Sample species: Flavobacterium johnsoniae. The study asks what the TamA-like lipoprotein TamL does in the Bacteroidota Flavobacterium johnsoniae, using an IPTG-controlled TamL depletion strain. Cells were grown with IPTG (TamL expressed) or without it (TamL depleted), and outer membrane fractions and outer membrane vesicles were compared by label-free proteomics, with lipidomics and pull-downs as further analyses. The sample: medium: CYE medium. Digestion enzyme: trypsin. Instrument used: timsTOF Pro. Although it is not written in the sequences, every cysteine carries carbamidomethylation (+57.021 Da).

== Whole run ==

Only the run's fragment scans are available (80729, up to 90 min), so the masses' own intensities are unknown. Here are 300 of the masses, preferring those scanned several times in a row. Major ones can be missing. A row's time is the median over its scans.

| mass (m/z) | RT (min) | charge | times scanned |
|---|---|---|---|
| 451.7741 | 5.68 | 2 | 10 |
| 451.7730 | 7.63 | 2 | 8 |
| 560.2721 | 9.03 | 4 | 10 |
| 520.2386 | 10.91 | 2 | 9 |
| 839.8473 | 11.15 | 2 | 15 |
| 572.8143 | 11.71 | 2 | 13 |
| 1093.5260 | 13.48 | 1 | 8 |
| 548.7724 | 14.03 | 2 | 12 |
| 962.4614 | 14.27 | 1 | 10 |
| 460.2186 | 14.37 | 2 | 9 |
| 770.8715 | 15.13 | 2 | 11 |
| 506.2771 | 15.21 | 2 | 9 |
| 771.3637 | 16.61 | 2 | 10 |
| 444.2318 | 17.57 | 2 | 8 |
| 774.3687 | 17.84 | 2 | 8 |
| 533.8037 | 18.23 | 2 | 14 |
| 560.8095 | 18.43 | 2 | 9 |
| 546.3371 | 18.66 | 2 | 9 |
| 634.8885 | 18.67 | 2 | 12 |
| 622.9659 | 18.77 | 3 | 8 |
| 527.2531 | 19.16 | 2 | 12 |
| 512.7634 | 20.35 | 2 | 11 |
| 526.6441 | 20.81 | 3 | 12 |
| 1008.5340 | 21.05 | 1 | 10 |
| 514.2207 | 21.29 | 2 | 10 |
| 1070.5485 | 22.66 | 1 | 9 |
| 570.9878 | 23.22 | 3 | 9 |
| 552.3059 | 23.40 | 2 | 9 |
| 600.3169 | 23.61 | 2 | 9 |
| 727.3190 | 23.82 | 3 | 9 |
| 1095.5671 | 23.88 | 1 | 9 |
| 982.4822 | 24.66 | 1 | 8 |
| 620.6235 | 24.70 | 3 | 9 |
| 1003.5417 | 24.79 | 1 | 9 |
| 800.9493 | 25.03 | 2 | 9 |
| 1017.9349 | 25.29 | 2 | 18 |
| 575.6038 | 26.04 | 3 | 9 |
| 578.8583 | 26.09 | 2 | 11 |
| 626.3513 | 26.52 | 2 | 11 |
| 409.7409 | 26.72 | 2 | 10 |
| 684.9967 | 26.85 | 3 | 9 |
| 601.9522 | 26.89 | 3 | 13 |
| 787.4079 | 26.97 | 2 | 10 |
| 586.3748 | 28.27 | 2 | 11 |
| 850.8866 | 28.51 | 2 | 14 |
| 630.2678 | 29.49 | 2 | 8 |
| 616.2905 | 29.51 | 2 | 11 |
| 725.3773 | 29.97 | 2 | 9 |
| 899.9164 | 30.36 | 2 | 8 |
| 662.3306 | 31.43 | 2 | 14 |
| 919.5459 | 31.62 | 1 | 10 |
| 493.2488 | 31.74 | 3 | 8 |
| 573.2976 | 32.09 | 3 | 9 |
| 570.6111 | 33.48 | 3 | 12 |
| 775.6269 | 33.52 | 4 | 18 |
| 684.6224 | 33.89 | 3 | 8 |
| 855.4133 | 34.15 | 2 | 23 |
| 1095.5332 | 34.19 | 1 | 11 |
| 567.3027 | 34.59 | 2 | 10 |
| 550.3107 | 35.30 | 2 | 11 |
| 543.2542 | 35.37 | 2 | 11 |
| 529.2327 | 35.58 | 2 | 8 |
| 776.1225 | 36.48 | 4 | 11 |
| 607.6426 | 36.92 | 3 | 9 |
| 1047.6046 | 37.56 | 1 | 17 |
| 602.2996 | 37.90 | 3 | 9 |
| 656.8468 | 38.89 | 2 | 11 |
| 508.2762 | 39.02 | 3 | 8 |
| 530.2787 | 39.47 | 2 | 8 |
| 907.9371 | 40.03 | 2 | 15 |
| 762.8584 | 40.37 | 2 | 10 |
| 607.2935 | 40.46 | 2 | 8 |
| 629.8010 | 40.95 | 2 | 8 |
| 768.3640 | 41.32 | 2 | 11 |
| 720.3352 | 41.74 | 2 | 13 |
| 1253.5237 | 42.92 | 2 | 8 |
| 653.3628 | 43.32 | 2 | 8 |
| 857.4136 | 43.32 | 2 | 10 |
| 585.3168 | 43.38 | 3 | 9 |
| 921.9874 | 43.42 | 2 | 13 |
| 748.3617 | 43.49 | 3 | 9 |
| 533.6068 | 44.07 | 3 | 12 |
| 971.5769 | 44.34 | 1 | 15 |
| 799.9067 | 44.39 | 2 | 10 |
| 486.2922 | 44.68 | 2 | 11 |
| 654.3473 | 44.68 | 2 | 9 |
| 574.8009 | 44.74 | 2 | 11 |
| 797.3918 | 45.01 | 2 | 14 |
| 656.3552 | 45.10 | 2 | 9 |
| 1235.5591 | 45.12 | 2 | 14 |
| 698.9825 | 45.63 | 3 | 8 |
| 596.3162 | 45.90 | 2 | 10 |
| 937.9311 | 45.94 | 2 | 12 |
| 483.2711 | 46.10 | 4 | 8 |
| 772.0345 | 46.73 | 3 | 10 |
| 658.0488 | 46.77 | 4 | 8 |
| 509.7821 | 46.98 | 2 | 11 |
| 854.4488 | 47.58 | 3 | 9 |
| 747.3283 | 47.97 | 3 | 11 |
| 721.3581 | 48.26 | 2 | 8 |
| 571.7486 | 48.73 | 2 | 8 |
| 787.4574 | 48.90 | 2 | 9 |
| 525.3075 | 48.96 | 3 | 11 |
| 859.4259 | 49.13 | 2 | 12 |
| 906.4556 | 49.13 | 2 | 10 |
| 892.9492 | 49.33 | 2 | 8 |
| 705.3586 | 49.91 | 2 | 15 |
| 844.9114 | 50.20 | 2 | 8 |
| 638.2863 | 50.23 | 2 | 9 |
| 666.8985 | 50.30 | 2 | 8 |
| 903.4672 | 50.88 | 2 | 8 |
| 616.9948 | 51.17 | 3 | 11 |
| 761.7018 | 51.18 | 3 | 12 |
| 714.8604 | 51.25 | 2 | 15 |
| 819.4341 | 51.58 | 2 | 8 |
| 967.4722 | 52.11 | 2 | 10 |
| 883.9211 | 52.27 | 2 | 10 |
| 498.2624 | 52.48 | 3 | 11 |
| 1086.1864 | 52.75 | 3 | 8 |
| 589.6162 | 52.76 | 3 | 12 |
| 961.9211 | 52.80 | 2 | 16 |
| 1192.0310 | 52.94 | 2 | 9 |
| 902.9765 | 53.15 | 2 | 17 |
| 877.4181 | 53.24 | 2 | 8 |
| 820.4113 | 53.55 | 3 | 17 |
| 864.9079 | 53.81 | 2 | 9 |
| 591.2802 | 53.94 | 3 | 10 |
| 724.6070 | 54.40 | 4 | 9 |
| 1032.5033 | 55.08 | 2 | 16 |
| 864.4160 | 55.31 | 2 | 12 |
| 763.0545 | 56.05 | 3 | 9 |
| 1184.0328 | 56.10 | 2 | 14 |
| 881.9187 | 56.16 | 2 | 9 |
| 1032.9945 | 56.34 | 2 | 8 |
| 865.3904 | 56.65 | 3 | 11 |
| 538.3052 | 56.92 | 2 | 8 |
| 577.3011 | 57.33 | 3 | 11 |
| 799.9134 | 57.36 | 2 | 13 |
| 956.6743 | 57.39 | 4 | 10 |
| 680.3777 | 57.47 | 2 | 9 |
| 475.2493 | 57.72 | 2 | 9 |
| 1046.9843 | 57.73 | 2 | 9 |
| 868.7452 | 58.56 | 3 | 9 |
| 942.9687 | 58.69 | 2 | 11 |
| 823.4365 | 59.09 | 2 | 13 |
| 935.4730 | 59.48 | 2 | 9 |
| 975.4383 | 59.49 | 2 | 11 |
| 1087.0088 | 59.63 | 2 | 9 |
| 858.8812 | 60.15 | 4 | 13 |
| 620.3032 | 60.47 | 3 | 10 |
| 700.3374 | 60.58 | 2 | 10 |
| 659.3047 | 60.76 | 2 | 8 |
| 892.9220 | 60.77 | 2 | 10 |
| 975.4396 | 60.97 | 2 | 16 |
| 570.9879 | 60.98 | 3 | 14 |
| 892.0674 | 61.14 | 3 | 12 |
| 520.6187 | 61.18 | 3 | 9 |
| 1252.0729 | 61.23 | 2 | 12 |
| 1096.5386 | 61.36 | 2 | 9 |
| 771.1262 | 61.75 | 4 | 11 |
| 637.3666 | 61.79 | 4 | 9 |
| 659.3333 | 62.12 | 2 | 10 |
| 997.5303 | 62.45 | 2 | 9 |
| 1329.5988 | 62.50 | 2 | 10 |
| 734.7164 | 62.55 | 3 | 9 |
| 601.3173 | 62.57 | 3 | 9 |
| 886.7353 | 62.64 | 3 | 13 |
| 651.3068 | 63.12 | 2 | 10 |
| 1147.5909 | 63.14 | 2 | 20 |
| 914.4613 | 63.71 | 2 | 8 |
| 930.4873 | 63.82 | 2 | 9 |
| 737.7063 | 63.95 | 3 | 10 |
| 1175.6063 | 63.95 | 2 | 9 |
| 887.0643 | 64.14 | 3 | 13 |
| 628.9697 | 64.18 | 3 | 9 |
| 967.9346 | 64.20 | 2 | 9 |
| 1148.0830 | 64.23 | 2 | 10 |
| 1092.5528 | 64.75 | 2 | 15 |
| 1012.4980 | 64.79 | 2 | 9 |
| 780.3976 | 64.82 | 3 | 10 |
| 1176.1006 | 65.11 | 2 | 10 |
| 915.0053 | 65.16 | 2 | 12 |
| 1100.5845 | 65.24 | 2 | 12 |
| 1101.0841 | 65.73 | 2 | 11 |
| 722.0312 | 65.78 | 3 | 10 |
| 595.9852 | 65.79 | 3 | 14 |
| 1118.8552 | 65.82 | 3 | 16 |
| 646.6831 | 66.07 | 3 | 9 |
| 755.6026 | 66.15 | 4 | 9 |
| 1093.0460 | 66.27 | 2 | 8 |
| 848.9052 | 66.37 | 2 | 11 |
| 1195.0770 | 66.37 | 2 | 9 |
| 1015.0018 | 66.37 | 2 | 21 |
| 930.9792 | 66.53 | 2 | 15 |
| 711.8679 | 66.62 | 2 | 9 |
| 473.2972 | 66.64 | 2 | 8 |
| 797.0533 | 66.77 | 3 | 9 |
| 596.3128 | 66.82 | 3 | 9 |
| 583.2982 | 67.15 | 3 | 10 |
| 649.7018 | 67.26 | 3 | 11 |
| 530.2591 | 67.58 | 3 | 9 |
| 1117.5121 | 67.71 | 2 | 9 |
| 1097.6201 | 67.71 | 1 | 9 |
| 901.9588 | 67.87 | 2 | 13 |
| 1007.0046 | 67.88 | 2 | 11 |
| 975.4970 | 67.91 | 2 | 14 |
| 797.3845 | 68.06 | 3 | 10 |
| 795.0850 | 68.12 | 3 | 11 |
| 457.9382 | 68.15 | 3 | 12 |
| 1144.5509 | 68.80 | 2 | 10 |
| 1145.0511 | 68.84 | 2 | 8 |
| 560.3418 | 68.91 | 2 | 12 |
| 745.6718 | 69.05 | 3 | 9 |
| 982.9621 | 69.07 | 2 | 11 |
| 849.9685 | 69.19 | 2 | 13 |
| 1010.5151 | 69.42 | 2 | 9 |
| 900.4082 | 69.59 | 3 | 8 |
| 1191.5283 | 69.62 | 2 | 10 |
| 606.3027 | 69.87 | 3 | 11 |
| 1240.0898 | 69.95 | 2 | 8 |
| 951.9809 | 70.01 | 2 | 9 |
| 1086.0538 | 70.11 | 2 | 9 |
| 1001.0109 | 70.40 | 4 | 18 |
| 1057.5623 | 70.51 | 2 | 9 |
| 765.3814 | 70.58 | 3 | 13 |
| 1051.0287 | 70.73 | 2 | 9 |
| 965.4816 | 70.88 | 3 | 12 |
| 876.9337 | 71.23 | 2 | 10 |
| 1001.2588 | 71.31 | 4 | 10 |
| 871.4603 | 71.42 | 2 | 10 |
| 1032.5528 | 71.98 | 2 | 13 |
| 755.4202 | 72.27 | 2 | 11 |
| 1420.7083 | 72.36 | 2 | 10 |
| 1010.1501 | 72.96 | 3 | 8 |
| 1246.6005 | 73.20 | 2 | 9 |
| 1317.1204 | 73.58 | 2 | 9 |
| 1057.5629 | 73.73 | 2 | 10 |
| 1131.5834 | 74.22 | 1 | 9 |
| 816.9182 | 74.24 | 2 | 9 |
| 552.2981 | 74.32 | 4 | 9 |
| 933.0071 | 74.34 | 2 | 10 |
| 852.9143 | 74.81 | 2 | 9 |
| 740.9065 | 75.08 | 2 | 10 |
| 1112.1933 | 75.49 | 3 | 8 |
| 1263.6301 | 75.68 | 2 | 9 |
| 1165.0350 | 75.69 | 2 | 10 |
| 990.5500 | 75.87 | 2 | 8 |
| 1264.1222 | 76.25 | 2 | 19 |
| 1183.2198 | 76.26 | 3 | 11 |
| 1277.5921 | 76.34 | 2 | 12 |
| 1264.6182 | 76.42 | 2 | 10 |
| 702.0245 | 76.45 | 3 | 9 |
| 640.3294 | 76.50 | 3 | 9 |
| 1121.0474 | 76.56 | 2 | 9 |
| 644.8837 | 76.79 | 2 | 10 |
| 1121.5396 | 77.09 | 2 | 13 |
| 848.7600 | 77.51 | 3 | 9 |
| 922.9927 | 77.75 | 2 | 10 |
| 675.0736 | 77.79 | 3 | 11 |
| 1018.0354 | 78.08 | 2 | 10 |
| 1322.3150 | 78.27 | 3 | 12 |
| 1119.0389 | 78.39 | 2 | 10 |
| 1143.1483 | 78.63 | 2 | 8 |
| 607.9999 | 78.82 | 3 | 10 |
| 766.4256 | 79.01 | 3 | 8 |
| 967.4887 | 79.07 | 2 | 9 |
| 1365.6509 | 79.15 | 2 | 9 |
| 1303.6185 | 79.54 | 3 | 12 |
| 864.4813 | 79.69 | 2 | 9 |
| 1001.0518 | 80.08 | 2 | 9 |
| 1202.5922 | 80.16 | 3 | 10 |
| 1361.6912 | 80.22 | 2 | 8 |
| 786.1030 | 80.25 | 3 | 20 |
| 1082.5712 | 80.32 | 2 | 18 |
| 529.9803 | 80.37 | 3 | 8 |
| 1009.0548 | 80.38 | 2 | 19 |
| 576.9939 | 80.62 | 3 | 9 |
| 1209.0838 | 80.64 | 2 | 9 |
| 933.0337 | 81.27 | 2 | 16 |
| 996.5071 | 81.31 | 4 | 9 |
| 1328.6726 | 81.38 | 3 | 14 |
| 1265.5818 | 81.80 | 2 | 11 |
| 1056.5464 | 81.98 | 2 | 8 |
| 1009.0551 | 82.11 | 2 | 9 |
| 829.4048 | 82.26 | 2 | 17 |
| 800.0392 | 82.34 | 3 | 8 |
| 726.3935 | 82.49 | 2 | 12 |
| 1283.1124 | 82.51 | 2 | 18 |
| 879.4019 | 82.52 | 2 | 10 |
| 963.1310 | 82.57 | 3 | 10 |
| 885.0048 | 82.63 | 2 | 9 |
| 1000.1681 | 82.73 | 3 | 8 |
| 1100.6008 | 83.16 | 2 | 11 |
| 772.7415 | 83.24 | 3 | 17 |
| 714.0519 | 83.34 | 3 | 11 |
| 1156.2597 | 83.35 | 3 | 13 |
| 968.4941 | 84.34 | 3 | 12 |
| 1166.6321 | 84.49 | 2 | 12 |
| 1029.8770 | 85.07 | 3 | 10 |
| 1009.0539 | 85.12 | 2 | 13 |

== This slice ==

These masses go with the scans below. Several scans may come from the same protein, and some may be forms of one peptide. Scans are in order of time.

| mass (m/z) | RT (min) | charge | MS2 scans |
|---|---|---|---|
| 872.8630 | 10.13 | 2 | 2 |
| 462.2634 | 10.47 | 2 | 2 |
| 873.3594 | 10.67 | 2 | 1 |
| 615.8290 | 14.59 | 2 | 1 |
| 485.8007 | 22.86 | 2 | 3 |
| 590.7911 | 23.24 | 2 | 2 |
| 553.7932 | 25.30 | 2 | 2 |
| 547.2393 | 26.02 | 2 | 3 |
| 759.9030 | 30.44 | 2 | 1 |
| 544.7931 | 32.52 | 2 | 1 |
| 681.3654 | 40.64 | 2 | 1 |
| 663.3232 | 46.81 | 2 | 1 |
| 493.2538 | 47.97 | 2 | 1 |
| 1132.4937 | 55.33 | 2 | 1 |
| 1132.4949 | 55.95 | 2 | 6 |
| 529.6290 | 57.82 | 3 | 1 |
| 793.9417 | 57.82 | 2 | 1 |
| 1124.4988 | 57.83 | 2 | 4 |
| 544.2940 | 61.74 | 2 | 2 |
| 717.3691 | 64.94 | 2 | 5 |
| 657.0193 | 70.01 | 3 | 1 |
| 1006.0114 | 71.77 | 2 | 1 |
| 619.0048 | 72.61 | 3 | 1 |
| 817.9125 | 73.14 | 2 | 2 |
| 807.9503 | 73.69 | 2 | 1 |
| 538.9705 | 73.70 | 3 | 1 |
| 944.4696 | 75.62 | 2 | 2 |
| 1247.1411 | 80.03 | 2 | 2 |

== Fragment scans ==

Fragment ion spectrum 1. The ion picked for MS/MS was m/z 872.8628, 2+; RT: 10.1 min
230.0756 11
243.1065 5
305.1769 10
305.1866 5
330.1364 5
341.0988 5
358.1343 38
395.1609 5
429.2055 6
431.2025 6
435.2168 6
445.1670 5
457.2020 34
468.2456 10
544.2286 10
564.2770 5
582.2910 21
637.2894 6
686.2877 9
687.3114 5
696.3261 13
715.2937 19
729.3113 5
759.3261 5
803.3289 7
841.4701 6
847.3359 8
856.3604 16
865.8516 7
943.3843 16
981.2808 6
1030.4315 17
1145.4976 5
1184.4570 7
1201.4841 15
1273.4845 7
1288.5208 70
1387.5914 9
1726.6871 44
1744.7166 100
Leading candidate: DNQVSGNSSCNNYTGK
Conf.: firm, 99%
From: DUF306 domain-containing protein (Fjoh_4760, A5FAL0)
Fragment matches:
prec: 1744.7166
y12: 1288.5208
b3: 358.1343
b4: 457.2020
y5: 582.2910
b7: 715.2937
y9: 1030.4315
y8: 943.3843
y7: 856.3604
y11: 1201.4841
y6: 696.3261
b2: 230.0756
y4: 468.2456
b5: 544.2286
y13: 1387.5914
y11-NH3: 1184.4570
a4: 429.2055
internal NQ: 243.1065
y5-H2O: 564.2770
y3: 305.1866
a3: 330.1364

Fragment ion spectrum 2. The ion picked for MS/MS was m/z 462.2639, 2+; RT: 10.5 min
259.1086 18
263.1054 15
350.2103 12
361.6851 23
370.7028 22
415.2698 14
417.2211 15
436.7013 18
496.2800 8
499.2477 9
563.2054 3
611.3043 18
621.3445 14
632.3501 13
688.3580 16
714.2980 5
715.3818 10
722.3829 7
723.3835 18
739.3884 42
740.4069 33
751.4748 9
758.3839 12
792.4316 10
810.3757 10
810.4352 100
Leading candidate: IAKDFTTK
Conf.: firm, 99%
From: Signal recognition particle protein (ffh, A0A1M5KVF0)
Fragment matches:
y7: 810.4352
y6: 739.3884
y6-NH3++: 361.6851
y5: 611.3043
y7-H2O: 792.4316
y4: 496.2800
y6-NH3: 722.3829

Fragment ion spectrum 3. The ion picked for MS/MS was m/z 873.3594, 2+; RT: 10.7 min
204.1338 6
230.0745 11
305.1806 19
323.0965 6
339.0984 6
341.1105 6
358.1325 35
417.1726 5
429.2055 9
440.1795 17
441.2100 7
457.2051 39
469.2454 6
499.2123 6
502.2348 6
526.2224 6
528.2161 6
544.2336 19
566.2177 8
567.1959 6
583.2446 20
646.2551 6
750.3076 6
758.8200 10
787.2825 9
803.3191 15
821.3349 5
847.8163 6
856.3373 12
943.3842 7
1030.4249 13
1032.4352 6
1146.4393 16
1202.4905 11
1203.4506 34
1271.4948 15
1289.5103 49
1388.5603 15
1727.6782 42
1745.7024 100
Compared with scan 1, this peptide measures about 0.99 Da heavier. Recurring here: that scan's b2, b3, b4, b5, y3, y8 and y9. Shifted by that mass: scan 1's y11 to 1202.4905, y12 to 1289.5103, y13 to 1388.5603.
Leading candidate: DNQVSGN[Deamidated]SSCNNYTGK
Conf.: firm, 98%
From: DUF306 domain-containing protein (Fjoh_4760, A5FAL0)
Fragment matches:
prec: 1745.7024
y12: 1289.5103
b4: 457.2051
b3: 358.1325
b6-H2O: 583.2446
y3: 305.1806
b5: 544.2336
b4-NH3: 440.1795
y13: 1388.5603
y12-H2O: 1271.4948
b8: 803.3191
y9: 1030.4249
b2: 230.0745
y11: 1202.4905
y14++: 758.8200
a4: 429.2055
y8: 943.3842
y14-NH3++: 750.3076
y2: 204.1338
b3-NH3: 341.1105
b5-H2O: 526.2224

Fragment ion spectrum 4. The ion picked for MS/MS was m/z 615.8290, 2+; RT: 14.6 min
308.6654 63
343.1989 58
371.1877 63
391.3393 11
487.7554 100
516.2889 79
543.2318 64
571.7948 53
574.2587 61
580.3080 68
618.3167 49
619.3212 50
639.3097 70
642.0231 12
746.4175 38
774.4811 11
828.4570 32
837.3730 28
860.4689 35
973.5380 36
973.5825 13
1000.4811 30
Leading candidate: AEGINKNDLTR
Conf.: firm, 99%
From: Valine--tRNA ligase (valS, A5FHM0)
Fragment matches:
y10++: 580.3080
b4: 371.1877
a4: 343.1989
y10-NH3++: 571.7948
y5: 618.3167
y6: 746.4175
y8: 973.5380
y7: 860.4689

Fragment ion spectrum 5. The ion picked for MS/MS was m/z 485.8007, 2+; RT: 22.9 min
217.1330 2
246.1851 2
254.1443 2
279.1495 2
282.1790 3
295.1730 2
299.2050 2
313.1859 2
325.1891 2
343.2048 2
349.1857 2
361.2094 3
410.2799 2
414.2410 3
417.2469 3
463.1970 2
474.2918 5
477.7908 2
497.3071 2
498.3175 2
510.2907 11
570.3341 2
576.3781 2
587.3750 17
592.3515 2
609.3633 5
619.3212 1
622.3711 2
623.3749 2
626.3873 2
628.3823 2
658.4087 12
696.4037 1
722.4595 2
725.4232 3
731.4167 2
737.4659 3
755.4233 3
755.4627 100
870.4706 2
Leading candidate: SKPAIIDVK
Conf.: firm, 99%
From: Signal recognition particle protein (ffh, A0A1M5KVF0)
Fragment matches:
y7: 755.4627
y5: 587.3750
y6: 658.4087
internal PAIID: 510.2907
internal PAIIDV: 609.3633
y4: 474.2918
internal PAI: 282.1790
b7: 725.4232
y7-H2O: 737.4659
y3: 361.2094
y2: 246.1851
b5: 497.3071
b3: 313.1859
b3-H2O: 295.1730

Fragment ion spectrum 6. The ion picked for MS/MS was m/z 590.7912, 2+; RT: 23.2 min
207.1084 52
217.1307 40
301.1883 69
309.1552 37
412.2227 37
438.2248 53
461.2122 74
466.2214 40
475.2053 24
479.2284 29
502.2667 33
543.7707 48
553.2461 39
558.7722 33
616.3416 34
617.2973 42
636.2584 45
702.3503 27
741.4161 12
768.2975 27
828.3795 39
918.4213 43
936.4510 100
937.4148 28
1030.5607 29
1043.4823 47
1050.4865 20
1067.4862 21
Leading candidate: LMAYSNAEPGK
Conf.: good, 90%
From: Membrane fusion protein, cobalt-zinc-cadmium efflux system (SAMN05444388_1254, A0A1M6Y228)
Fragment matches:
y9: 936.4510
y3: 301.1883
y9-H2O: 918.4213
y4-H2O: 412.2227
b4: 479.2284
y7: 702.3503
y10: 1067.4862

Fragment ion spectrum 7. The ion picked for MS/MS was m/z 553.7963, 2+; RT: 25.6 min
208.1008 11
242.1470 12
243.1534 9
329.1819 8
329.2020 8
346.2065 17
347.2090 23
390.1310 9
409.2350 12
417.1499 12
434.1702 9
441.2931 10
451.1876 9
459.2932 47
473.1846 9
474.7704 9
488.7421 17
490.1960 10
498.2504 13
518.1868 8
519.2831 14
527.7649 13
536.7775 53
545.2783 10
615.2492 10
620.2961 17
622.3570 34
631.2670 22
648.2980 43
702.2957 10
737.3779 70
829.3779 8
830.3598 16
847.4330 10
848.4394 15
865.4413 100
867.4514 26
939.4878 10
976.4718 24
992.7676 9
Leading candidate: LQQDYLQAK
Conf.: firm, 99%
From: Membrane fusion protein, cobalt-zinc-cadmium efflux system (SAMN05444388_1254, A0A1M6Y228)
Fragment matches:
y7: 865.4413
y6: 737.3779
y4: 459.2932
b5: 648.2980
y5: 622.3570
y8-NH3: 976.4718
b5-NH3: 631.2670
y3: 346.2065
y8-NH3++: 488.7421
b2: 242.1470
prec-NH3++: 545.2783
y7-H2O: 847.4330
y3-NH3: 329.1819

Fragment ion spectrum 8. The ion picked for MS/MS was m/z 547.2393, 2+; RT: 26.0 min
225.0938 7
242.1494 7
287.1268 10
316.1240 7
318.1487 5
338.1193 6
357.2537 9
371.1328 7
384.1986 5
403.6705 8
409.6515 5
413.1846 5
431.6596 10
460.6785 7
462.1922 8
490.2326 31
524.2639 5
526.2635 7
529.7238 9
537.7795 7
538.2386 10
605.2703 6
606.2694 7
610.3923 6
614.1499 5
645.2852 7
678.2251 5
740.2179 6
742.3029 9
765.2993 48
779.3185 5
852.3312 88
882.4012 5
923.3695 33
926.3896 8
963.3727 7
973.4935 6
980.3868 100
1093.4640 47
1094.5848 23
Leading candidate: LGASCDWER
Conf.: firm, 99%
From: Valine--tRNA ligase (valS, A5FHM0)
Fragment matches:
y8: 980.3868
y6: 852.3312
y5: 765.2993
y7: 923.3695
y3: 490.2326
prec-H2O++: 538.2386
y7++: 462.1922
b3: 242.1494
y8-NH3: 963.3727
y4: 605.2703

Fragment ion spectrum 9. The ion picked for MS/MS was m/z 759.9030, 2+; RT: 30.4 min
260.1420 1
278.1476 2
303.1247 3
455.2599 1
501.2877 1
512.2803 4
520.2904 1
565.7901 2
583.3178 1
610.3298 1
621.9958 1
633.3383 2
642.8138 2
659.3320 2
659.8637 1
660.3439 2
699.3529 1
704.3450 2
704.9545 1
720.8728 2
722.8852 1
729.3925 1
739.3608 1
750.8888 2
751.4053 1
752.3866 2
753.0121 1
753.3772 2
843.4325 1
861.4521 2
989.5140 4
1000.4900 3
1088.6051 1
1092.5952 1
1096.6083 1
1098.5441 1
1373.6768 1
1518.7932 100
Leading candidate: GSGTKVEQVNQLMK
Conf.: good, 90%
From: Signal recognition particle protein (ffh, A0A1M5KVF0)
Fragment matches:
prec: 1518.7932
y8: 989.5140
b6-H2O: 512.2803
b10: 1000.4900
b4: 303.1247
y5: 633.3383
b7: 659.3320
prec-H2O++: 750.8888
y2: 278.1476
y7-NH3: 843.4325
y2-H2O: 260.1420
y13-NH3++: 722.8852

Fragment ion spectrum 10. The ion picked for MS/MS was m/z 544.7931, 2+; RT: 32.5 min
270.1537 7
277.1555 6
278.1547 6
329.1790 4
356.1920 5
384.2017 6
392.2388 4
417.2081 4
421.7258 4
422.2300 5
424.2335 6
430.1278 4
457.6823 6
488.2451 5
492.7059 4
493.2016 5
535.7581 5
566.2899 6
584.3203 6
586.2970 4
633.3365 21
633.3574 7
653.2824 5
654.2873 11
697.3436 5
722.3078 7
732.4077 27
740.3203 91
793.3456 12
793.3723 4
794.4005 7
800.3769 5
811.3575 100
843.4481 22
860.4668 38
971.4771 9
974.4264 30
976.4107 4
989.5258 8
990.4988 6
Compared with scan 9, the neutral mass is about 430.22 Da lighter. Shared peaks include that scan's y2, y5 and y8.
Leading candidate: VEQVNQLMK
Conf.: firm, 99%
From: Signal recognition particle protein (ffh, A0A1M5KVF0)
Fragment matches:
y7: 860.4668
y6: 732.4077
y7-NH3: 843.4481
y5: 633.3365
y8: 989.5258
b7-NH3: 794.4005
y2: 278.1547
y7-NH3++: 422.2300
internal NQL: 356.1920
a3: 329.1790

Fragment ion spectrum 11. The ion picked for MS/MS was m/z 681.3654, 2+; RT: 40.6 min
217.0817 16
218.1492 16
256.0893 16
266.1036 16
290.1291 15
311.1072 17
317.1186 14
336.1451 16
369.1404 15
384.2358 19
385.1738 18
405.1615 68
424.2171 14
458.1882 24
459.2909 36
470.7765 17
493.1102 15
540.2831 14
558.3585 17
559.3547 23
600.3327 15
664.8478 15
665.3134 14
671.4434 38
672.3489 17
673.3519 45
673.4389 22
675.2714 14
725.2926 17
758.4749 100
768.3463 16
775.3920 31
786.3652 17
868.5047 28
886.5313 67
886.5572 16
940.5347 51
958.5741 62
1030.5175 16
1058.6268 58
Leading candidate: SSETAQSLVLQAK
Conf.: firm, 99%
From: Replicative DNA helicase (SAMN05444388_10320, A0A1M7E2D5)
Fragment matches:
y7: 758.4749
b4: 405.1615
y8: 886.5313
y10: 1058.6268
y9-NH3: 940.5347
y6: 671.4434
y4: 459.2909
b5-H2O: 458.1882
y5: 558.3585
y9-NH3++: 470.7765
b8-H2O: 786.3652
internal SE: 217.0817
y2: 218.1492

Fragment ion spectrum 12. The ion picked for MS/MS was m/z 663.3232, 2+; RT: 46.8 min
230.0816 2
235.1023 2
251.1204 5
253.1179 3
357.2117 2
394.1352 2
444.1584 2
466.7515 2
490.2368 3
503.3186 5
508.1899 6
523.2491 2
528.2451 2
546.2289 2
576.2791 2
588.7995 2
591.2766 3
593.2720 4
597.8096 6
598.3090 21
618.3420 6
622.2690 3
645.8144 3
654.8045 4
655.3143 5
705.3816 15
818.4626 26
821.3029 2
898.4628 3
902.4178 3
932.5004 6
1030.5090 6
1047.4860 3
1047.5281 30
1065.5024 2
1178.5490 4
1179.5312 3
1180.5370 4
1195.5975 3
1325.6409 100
Leading candidate: MFDNLSDKLDK
Conf.: firm, 99%
From: Signal recognition particle protein (ffh, A0A1M5KVF0)
Fragment matches:
prec: 1325.6409
y9: 1047.5281
y7: 818.4626
y6: 705.3816
y8: 932.5004
b4: 508.1899
y10++: 597.8096
y5: 618.3420
y9-NH3: 1030.5090
a2: 251.1204
y4: 503.3186
prec-NH3++: 654.8045
b10 isotope: 1180.5370
b10: 1179.5312
b9-NH3: 1047.4860
y10-H2O++: 588.7995
y3-H2O: 357.2117
y8++: 466.7515

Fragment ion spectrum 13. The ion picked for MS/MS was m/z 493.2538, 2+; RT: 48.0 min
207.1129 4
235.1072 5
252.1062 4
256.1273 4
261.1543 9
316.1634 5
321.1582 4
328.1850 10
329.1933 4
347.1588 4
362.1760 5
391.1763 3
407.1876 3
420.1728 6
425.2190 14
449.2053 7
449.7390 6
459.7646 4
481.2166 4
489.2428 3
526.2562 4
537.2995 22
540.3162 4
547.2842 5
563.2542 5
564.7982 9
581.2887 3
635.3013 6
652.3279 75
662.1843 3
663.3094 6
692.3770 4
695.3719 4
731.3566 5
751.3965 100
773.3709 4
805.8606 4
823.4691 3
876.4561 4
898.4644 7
Leading candidate: SFVDLYNK
Conf.: firm, 99%
From: Valine--tRNA ligase (valS, A5FHM0)
Fragment matches:
y6: 751.3965
y5: 652.3279
y4: 537.2995
internal VDL: 328.1850
y2: 261.1543
b4: 449.2053
y7: 898.4644
y5-NH3: 635.3013
y7++: 449.7390
b2: 235.1072
b3-H2O: 316.1634
a2: 207.1129
y3-NH3: 407.1876

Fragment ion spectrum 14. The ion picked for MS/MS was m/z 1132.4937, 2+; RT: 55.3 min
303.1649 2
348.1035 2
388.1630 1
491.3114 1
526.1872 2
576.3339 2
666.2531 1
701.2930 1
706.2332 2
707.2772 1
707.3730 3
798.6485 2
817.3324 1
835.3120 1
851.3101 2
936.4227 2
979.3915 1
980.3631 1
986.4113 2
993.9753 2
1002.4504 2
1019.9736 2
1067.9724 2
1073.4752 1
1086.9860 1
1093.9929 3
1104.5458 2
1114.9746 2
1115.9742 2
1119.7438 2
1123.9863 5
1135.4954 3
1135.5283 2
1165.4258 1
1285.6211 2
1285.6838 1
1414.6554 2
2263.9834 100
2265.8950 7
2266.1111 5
Leading candidate: MM[Oxidation]CLNGQQGEQTYMSTLQK
Conf.: tentative, 45%
Other contenders: M[Oxidation]MCLNGQQGEQTYMSTLQK (tentative, 45%)
From: DUF306 domain-containing protein (Fjoh_4760, A5FAL0)
Fragment matches (first sequence):
prec: 2263.9834
prec-NH3++: 1123.9863
y6: 707.3730
y11: 1285.6211
y5: 576.3339
b7: 851.3101
b6-NH3: 706.2332
b10: 1165.4258
b8: 979.3915
b5: 666.2531

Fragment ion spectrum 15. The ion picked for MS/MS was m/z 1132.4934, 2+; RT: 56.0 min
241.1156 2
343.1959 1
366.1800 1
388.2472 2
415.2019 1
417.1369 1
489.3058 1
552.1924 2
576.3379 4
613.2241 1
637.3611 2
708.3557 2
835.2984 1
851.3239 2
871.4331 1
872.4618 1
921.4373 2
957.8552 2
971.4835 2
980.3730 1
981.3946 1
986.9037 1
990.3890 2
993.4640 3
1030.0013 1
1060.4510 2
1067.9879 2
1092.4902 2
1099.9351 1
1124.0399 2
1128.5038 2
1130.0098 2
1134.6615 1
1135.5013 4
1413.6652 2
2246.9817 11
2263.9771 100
Leading candidate: M[Oxidation]MCLNGQQGEQTYMSTLQK
Conf.: tentative, 45%
Other contenders: MM[Oxidation]CLNGQQGEQTYMSTLQK (tentative, 45%)
From: DUF306 domain-containing protein (Fjoh_4760, A5FAL0)
Fragment matches (first sequence):
prec: 2263.9771
y5: 576.3379
y17++: 993.4640
y8: 971.4835
b7: 851.3239
b4: 552.1924
y12: 1413.6652
y4: 489.3058

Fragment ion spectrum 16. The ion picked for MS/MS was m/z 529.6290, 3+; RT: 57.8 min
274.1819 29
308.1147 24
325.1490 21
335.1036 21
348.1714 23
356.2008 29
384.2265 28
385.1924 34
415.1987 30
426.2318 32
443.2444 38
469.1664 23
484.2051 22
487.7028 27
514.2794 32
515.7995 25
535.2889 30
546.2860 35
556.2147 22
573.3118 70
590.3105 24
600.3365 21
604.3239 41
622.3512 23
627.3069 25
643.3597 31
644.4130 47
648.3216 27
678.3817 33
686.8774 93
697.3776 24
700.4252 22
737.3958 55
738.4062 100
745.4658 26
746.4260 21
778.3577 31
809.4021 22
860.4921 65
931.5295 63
Leading candidate: ITEVNVADTLKEVR
Conf.: firm, 99%
From: Signal recognition particle protein (ffh, A0A1M5KVF0)
Fragment matches:
y12++: 686.8774
y7: 860.4921
y8: 931.5295
y13++: 737.3958
y5: 644.4130
b4: 443.2444
y2: 274.1819
internal VNVA: 384.2265
y6: 745.4658
y9++: 515.7995
y11++: 622.3512

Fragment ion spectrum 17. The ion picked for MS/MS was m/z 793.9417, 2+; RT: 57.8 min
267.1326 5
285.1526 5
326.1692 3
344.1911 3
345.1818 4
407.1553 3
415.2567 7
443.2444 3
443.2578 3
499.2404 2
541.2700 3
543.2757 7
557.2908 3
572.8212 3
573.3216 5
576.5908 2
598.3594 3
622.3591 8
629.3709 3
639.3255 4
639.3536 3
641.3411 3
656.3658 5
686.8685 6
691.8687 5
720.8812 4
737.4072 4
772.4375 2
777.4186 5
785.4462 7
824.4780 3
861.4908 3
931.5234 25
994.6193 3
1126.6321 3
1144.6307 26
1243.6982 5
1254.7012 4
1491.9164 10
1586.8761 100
The same neutral mass as scan 16, in a different charge state and at about the same time. Recurring here: that scan's b4, y8, y11++, y12++ and y13++.
Leading candidate: ITEVNVADTLKEVR
Conf.: good, 90%
From: Signal recognition particle protein (ffh, A0A1M5KVF0)
Fragment matches:
prec: 1586.8761
y10: 1144.6307
y8: 931.5234
y11++: 622.3591
a4: 415.2567
y12++: 686.8685
b6: 656.3658
y11: 1243.6982
b6-NH3: 639.3255
y13++: 737.4072
b3-H2O: 326.1692
b4: 443.2444
y10++: 572.8212
b5: 557.2908
y10-H2O: 1126.6321

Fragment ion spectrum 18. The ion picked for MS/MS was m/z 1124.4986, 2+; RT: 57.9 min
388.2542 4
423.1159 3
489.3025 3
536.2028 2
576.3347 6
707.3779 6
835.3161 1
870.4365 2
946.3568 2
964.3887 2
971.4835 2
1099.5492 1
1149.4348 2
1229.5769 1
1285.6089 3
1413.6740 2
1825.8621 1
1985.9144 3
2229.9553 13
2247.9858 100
Leading candidate: MMCLNGQQGEQTYMSTLQK
Conf.: firm, 99%
From: DUF306 domain-containing protein (Fjoh_4760, A5FAL0)
Fragment matches:
prec: 2247.9858
y5: 576.3347
y6: 707.3779
y3: 388.2542
y17: 1985.9144
b3: 423.1159
y4: 489.3025
y11: 1285.6089
y12: 1413.6740
y7: 870.4365
y8: 971.4835
b8-NH3: 946.3568
b4: 536.2028
b10: 1149.4348
y9: 1099.5492
y16: 1825.8621
b7: 835.3161

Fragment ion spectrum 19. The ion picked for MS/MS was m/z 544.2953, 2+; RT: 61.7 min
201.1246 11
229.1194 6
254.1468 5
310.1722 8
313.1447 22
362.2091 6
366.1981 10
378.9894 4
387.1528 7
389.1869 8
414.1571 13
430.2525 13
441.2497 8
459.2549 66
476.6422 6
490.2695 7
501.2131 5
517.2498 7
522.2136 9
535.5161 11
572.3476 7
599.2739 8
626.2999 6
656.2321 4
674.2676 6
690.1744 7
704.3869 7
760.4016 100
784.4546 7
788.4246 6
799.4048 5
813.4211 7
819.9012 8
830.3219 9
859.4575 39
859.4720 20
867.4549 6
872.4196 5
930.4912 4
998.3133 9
Leading candidate: DLVGMIPGASK
Conf.: firm, 99%
From: Signal recognition particle protein (ffh, A0A1M5KVF0)
Fragment matches:
y8: 760.4016
y5: 459.2549
y9: 859.4720
a2: 201.1246
y5-H2O: 441.2497
b3-H2O: 310.1722
y6: 572.3476
b2: 229.1194
y4: 362.2091

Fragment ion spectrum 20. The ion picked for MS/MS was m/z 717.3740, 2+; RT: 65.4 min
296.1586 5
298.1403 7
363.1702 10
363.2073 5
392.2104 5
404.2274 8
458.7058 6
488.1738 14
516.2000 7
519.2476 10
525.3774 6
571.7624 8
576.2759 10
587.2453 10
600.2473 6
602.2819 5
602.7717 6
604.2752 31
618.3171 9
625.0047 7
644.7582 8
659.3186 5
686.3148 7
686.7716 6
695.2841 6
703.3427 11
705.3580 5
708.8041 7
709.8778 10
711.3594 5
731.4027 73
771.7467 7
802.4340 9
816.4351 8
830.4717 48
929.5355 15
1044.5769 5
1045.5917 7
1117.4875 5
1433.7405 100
Leading candidate: AN[Deamidated]GFNVVIVDTAGR
Conf.: fair, 75%
Other contenders: ANGFN[Deamidated]VVIVDTAGR (speculative, 10%)
From: Signal recognition particle protein (ffh, A0A1M5KVF0)
Fragment matches (first sequence):
prec: 1433.7405
y7: 731.4027
y8: 830.4717
b6: 604.2752
y9: 929.5355
b5-NH3: 488.1738
b7: 703.3427
a6: 576.2759
b6-NH3: 587.2453
y5: 519.2476
y6: 618.3171
b8: 816.4351
y4: 404.2274
b7-NH3: 686.3148

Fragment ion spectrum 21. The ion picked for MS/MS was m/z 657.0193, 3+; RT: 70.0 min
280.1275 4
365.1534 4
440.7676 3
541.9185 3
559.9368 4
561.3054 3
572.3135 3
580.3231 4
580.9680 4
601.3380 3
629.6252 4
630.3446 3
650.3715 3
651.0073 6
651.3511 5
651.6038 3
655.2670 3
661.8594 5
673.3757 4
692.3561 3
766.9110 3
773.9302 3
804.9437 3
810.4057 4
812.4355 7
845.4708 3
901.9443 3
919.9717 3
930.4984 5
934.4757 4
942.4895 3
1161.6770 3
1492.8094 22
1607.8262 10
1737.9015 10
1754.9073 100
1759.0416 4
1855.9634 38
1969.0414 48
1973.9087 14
Leading candidate: ITFDGLYPNKKPTITFN
Conf.: firm, 99%
From: DUF306 domain-containing protein (Fjoh_4760, A5FAL0)
Fragment matches:
y15: 1754.9073
prec: 1969.0414
y16: 1855.9634
y13: 1492.8094
y15-NH3: 1737.9015
y14: 1607.8262
prec-H2O+++: 651.0073
y11++: 661.8594
prec-NH3+++: 651.3511
y2: 280.1275
y10++: 580.3231
b7: 810.4057
b15++: 845.4708
b11-H2O++: 630.3446
y6: 692.3561
y16-NH3++: 919.9717

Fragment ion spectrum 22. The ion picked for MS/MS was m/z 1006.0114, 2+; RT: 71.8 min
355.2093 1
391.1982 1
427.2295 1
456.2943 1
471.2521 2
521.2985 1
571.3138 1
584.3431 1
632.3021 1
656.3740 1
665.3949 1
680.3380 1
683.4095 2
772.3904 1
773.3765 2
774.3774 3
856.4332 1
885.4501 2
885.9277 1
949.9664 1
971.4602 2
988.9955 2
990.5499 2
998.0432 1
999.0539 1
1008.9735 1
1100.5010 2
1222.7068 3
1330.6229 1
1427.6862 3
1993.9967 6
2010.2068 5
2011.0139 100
Leading candidate: LQQTLVDIEDNFEKYR
Conf.: good, 90%
From: Valine--tRNA ligase (valS, A5FHM0)
Fragment matches:
prec: 2011.0139
y11: 1427.6862
b6: 683.4095
y14++: 885.4501
y7: 971.4602
b4: 471.2521
y8: 1100.5010
b5: 584.3431
y6: 856.4332
b6-H2O: 665.3949

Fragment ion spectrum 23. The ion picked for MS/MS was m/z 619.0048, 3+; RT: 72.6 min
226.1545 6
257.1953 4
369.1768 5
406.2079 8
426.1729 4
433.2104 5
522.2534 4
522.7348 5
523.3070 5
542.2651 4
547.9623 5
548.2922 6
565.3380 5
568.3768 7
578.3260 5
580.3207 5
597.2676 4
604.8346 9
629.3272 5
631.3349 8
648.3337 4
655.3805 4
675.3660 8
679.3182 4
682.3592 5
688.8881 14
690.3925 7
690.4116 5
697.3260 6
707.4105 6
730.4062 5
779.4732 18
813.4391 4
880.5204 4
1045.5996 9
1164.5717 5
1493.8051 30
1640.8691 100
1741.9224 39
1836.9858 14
Against scan 21, the neutral mass is about 114.04 Da lighter. Moved by the same mass, divided by the ion's charge: scan 21's y6 to 578.3260 (y5 here), y10++ to 523.3070 (y9++ here), y11++ to 604.8346 (y10++ here), y14 to 1493.8051 (y13 here), y15 to 1640.8691 (y14 here).
Leading candidate: ITFDGLYPNKKPTITF
Conf.: good, 85%
From: DUF306 domain-containing protein (Fjoh_4760, A5FAL0)
Fragment matches:
y14: 1640.8691
y15: 1741.9224
y13: 1493.8051
y10++: 604.8346
y9: 1045.5996
internal KP: 226.1545
y9++: 523.3070
b6-H2O: 629.3272
internal FDGL: 433.2104
y5: 578.3260

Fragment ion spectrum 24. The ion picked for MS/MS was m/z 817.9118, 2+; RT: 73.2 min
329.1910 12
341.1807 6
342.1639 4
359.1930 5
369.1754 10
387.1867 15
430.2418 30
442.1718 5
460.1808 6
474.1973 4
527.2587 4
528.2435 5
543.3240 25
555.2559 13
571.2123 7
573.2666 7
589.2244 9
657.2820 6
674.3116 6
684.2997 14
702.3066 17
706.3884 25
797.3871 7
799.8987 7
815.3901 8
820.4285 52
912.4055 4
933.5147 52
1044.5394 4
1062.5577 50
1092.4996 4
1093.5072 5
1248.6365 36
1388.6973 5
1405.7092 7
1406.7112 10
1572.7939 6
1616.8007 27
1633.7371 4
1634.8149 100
Leading candidate: LDGTWELNYITGPR
Conf.: firm, 99%
From: DUF306 domain-containing protein (Fjoh_4760, A5FAL0)
Fragment matches:
prec: 1634.8149
y7: 820.4285
y8: 933.5147
y9: 1062.5577
y10: 1248.6365
y4: 430.2418
y6: 706.3884
y5: 543.3240
b6: 702.3066
b4: 387.1867
b6-H2O: 684.2997
b5-H2O: 555.2559
y3: 329.1910
y12: 1406.7112
b4-H2O: 369.1754
b7: 815.3901
b7-H2O: 797.3871
b5: 573.2666
internal DGTW: 460.1808
a6: 674.3116
a4: 359.1930
y12-H2O: 1388.6973
b9 isotope: 1093.5072
y9-H2O: 1044.5394
internal GTWE: 474.1973
b9: 1092.4996
b8-NH3: 912.4055

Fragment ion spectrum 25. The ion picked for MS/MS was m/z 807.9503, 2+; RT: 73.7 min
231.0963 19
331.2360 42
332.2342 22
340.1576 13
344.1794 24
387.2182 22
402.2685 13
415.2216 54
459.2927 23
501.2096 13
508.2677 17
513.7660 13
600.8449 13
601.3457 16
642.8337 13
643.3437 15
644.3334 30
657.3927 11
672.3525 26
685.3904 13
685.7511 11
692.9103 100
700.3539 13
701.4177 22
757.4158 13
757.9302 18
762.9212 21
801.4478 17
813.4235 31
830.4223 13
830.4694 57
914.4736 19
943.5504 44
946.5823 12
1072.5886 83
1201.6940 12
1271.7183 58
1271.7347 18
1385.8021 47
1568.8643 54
Leading candidate: TEIAKELEEIGALAK
Conf.: firm, 99%
From: Valine--tRNA ligase (valS, A5FHM0)
Fragment matches:
y13++: 692.9103
y10: 1072.5886
y12: 1271.7183
y8: 830.4694
b4: 415.2216
y9: 943.5504
y3: 331.2360
y8-NH3: 813.4235
b6: 672.3525
b3: 344.1794
y5: 459.2927
y7: 701.4177
b8: 914.4736
b2: 231.0963
y11++ isotope: 601.3457
y14++: 757.4158
b12++: 642.8337
y4: 402.2685
y11++: 600.8449

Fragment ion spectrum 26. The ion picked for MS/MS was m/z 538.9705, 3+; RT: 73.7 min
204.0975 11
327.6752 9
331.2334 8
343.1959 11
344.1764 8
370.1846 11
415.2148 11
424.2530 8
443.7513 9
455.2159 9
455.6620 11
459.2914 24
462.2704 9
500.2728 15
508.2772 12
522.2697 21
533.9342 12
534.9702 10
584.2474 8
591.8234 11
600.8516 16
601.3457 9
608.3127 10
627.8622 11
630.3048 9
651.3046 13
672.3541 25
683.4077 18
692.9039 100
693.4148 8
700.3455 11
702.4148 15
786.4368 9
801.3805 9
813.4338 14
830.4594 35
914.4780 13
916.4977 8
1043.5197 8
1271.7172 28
Same neutral mass as scan 25, in a different charge state and at about the same time. Recurring here: that scan's b6, b8, y3, y5, y8, y11++, y12 and y13++.
Leading candidate: TEIAKELEEIGALAK
Conf.: firm, 99%
From: Valine--tRNA ligase (valS, A5FHM0)
Fragment matches:
y13++: 692.9039
y8: 830.4594
y12: 1271.7172
b6: 672.3541
y5: 459.2914
b9++: 522.2697
y7-H2O: 683.4077
y11++: 600.8516
internal KELE: 500.2728
y8-NH3: 813.4338
b8: 914.4780
b4: 415.2148
b6-H2O++: 327.6752
y13+++: 462.2704
b9: 1043.5197
y3: 331.2334
b3: 344.1764

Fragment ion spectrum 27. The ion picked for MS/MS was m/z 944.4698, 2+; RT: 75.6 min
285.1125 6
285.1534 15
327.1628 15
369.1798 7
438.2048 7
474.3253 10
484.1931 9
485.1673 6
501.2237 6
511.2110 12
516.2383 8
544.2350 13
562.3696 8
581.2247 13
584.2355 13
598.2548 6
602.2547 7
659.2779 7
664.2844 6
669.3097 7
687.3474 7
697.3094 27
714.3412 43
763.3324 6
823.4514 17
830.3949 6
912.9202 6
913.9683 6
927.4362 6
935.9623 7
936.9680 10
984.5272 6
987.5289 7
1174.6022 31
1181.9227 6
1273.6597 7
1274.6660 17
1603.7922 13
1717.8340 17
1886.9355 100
Leading candidate: GINSENVSTYFDSIITK
Conf.: good, 90%
From: Valine--tRNA ligase (valS, A5FHM0)
Fragment matches:
b7: 714.3412
y10: 1174.6022
b7-NH3: 697.3094
y7: 823.4514
y15: 1717.8340
b3: 285.1534
y14: 1603.7922
y4: 474.3253
b5-NH3: 484.1931
prec-NH3++: 935.9623
y11: 1273.6597
b5: 501.2237
b6-NH3: 598.2548

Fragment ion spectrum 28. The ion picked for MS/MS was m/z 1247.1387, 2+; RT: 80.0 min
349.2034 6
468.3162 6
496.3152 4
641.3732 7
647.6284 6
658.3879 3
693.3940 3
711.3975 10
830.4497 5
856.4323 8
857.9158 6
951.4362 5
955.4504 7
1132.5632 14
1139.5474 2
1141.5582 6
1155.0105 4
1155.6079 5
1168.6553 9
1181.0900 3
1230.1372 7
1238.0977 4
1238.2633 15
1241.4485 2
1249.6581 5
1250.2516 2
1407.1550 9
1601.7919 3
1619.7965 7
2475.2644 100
Leading candidate: no reliable match

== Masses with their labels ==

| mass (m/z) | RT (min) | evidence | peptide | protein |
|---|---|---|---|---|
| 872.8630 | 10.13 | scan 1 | DNQVSGNSSCNNYTGK | DUF306 domain-containing protein (A5FAL0) |
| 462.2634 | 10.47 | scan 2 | IAKDFTTK | ffh |
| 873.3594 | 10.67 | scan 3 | DNQVSGN[Deamidated]SSCNNYTGK | DUF306 domain-containing protein (A5FAL0) |
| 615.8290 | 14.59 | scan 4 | AEGINKNDLTR | valS |
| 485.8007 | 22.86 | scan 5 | SKPAIIDVK | ffh |
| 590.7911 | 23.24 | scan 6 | LMAYSNAEPGK | Membrane fusion protein, cobalt-zinc-cadmium efflux system (A0A1M6Y228) |
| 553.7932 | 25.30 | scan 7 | LQQDYLQAK | Membrane fusion protein, cobalt-zinc-cadmium efflux system (A0A1M6Y228) |
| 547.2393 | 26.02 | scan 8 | LGASCDWER | valS |
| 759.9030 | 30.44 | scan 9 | GSGTKVEQVNQLMK | ffh |
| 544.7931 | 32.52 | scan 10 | VEQVNQLMK | ffh |
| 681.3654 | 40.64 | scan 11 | SSETAQSLVLQAK | Replicative DNA helicase (A0A1M7E2D5) |
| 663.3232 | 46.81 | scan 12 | MFDNLSDKLDK | ffh |
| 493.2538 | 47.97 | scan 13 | SFVDLYNK | valS |
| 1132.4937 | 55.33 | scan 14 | MM[Oxidation]CLNGQQGEQTYMSTLQK (site uncertain) | DUF306 domain-containing protein (A5FAL0) |
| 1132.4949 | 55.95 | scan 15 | M[Oxidation]MCLNGQQGEQTYMSTLQK (site uncertain) | DUF306 domain-containing protein (A5FAL0) |
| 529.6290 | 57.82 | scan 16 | ITEVNVADTLKEVR | ffh |
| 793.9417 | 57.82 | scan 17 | ITEVNVADTLKEVR | ffh |
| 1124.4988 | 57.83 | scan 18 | MMCLNGQQGEQTYMSTLQK | DUF306 domain-containing protein (A5FAL0) |
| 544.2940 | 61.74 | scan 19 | DLVGMIPGASK | ffh |
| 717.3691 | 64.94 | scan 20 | AN[Deamidated]GFNVVIVDTAGR (site uncertain) | ffh |
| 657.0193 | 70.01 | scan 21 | ITFDGLYPNKKPTITFN | DUF306 domain-containing protein (A5FAL0) |
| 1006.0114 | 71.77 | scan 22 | LQQTLVDIEDNFEKYR | valS |
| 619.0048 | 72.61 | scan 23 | ITFDGLYPNKKPTITF | DUF306 domain-containing protein (A5FAL0) |
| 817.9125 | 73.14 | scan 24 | LDGTWELNYITGPR | DUF306 domain-containing protein (A5FAL0) |
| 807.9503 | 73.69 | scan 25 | TEIAKELEEIGALAK | valS |
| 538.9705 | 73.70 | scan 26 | TEIAKELEEIGALAK | valS |
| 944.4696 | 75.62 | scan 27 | GINSENVSTYFDSIITK | valS |
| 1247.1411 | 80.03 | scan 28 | unknown | - |

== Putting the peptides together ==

- Scans 1, 3, 14, 15, 18, 21, 23 and 24: 5 peptides of DUF306 domain-containing protein (Fjoh_4760, A5FAL0). These scans cover residues 32-62, 65-80 and 99-117 of its 145 residues.
- Scans 2, 5, 9, 10, 12, 16, 17, 19 and 20: 8 peptides of Signal recognition particle protein (ffh, A0A1M5KVF0). These scans cover residues 1-11, 22-35, 47-54, 180-193, 347-357, 385-393 and 401-414 of its 450 residues.
- Scans 4, 8, 13, 22, 25, 26 and 27: 6 peptides of Valine--tRNA ligase (valS, A5FHM0). These scans cover residues 97-107, 132-140, 156-163, 318-332, 622-637 and 760-776 of its 877 residues.
- Scans 6 and 7: 2 peptides of Membrane fusion protein, cobalt-zinc-cadmium efflux system (SAMN05444388_1254, A0A1M6Y228). These scans cover residues 126-134 and 257-267 of its 389 residues.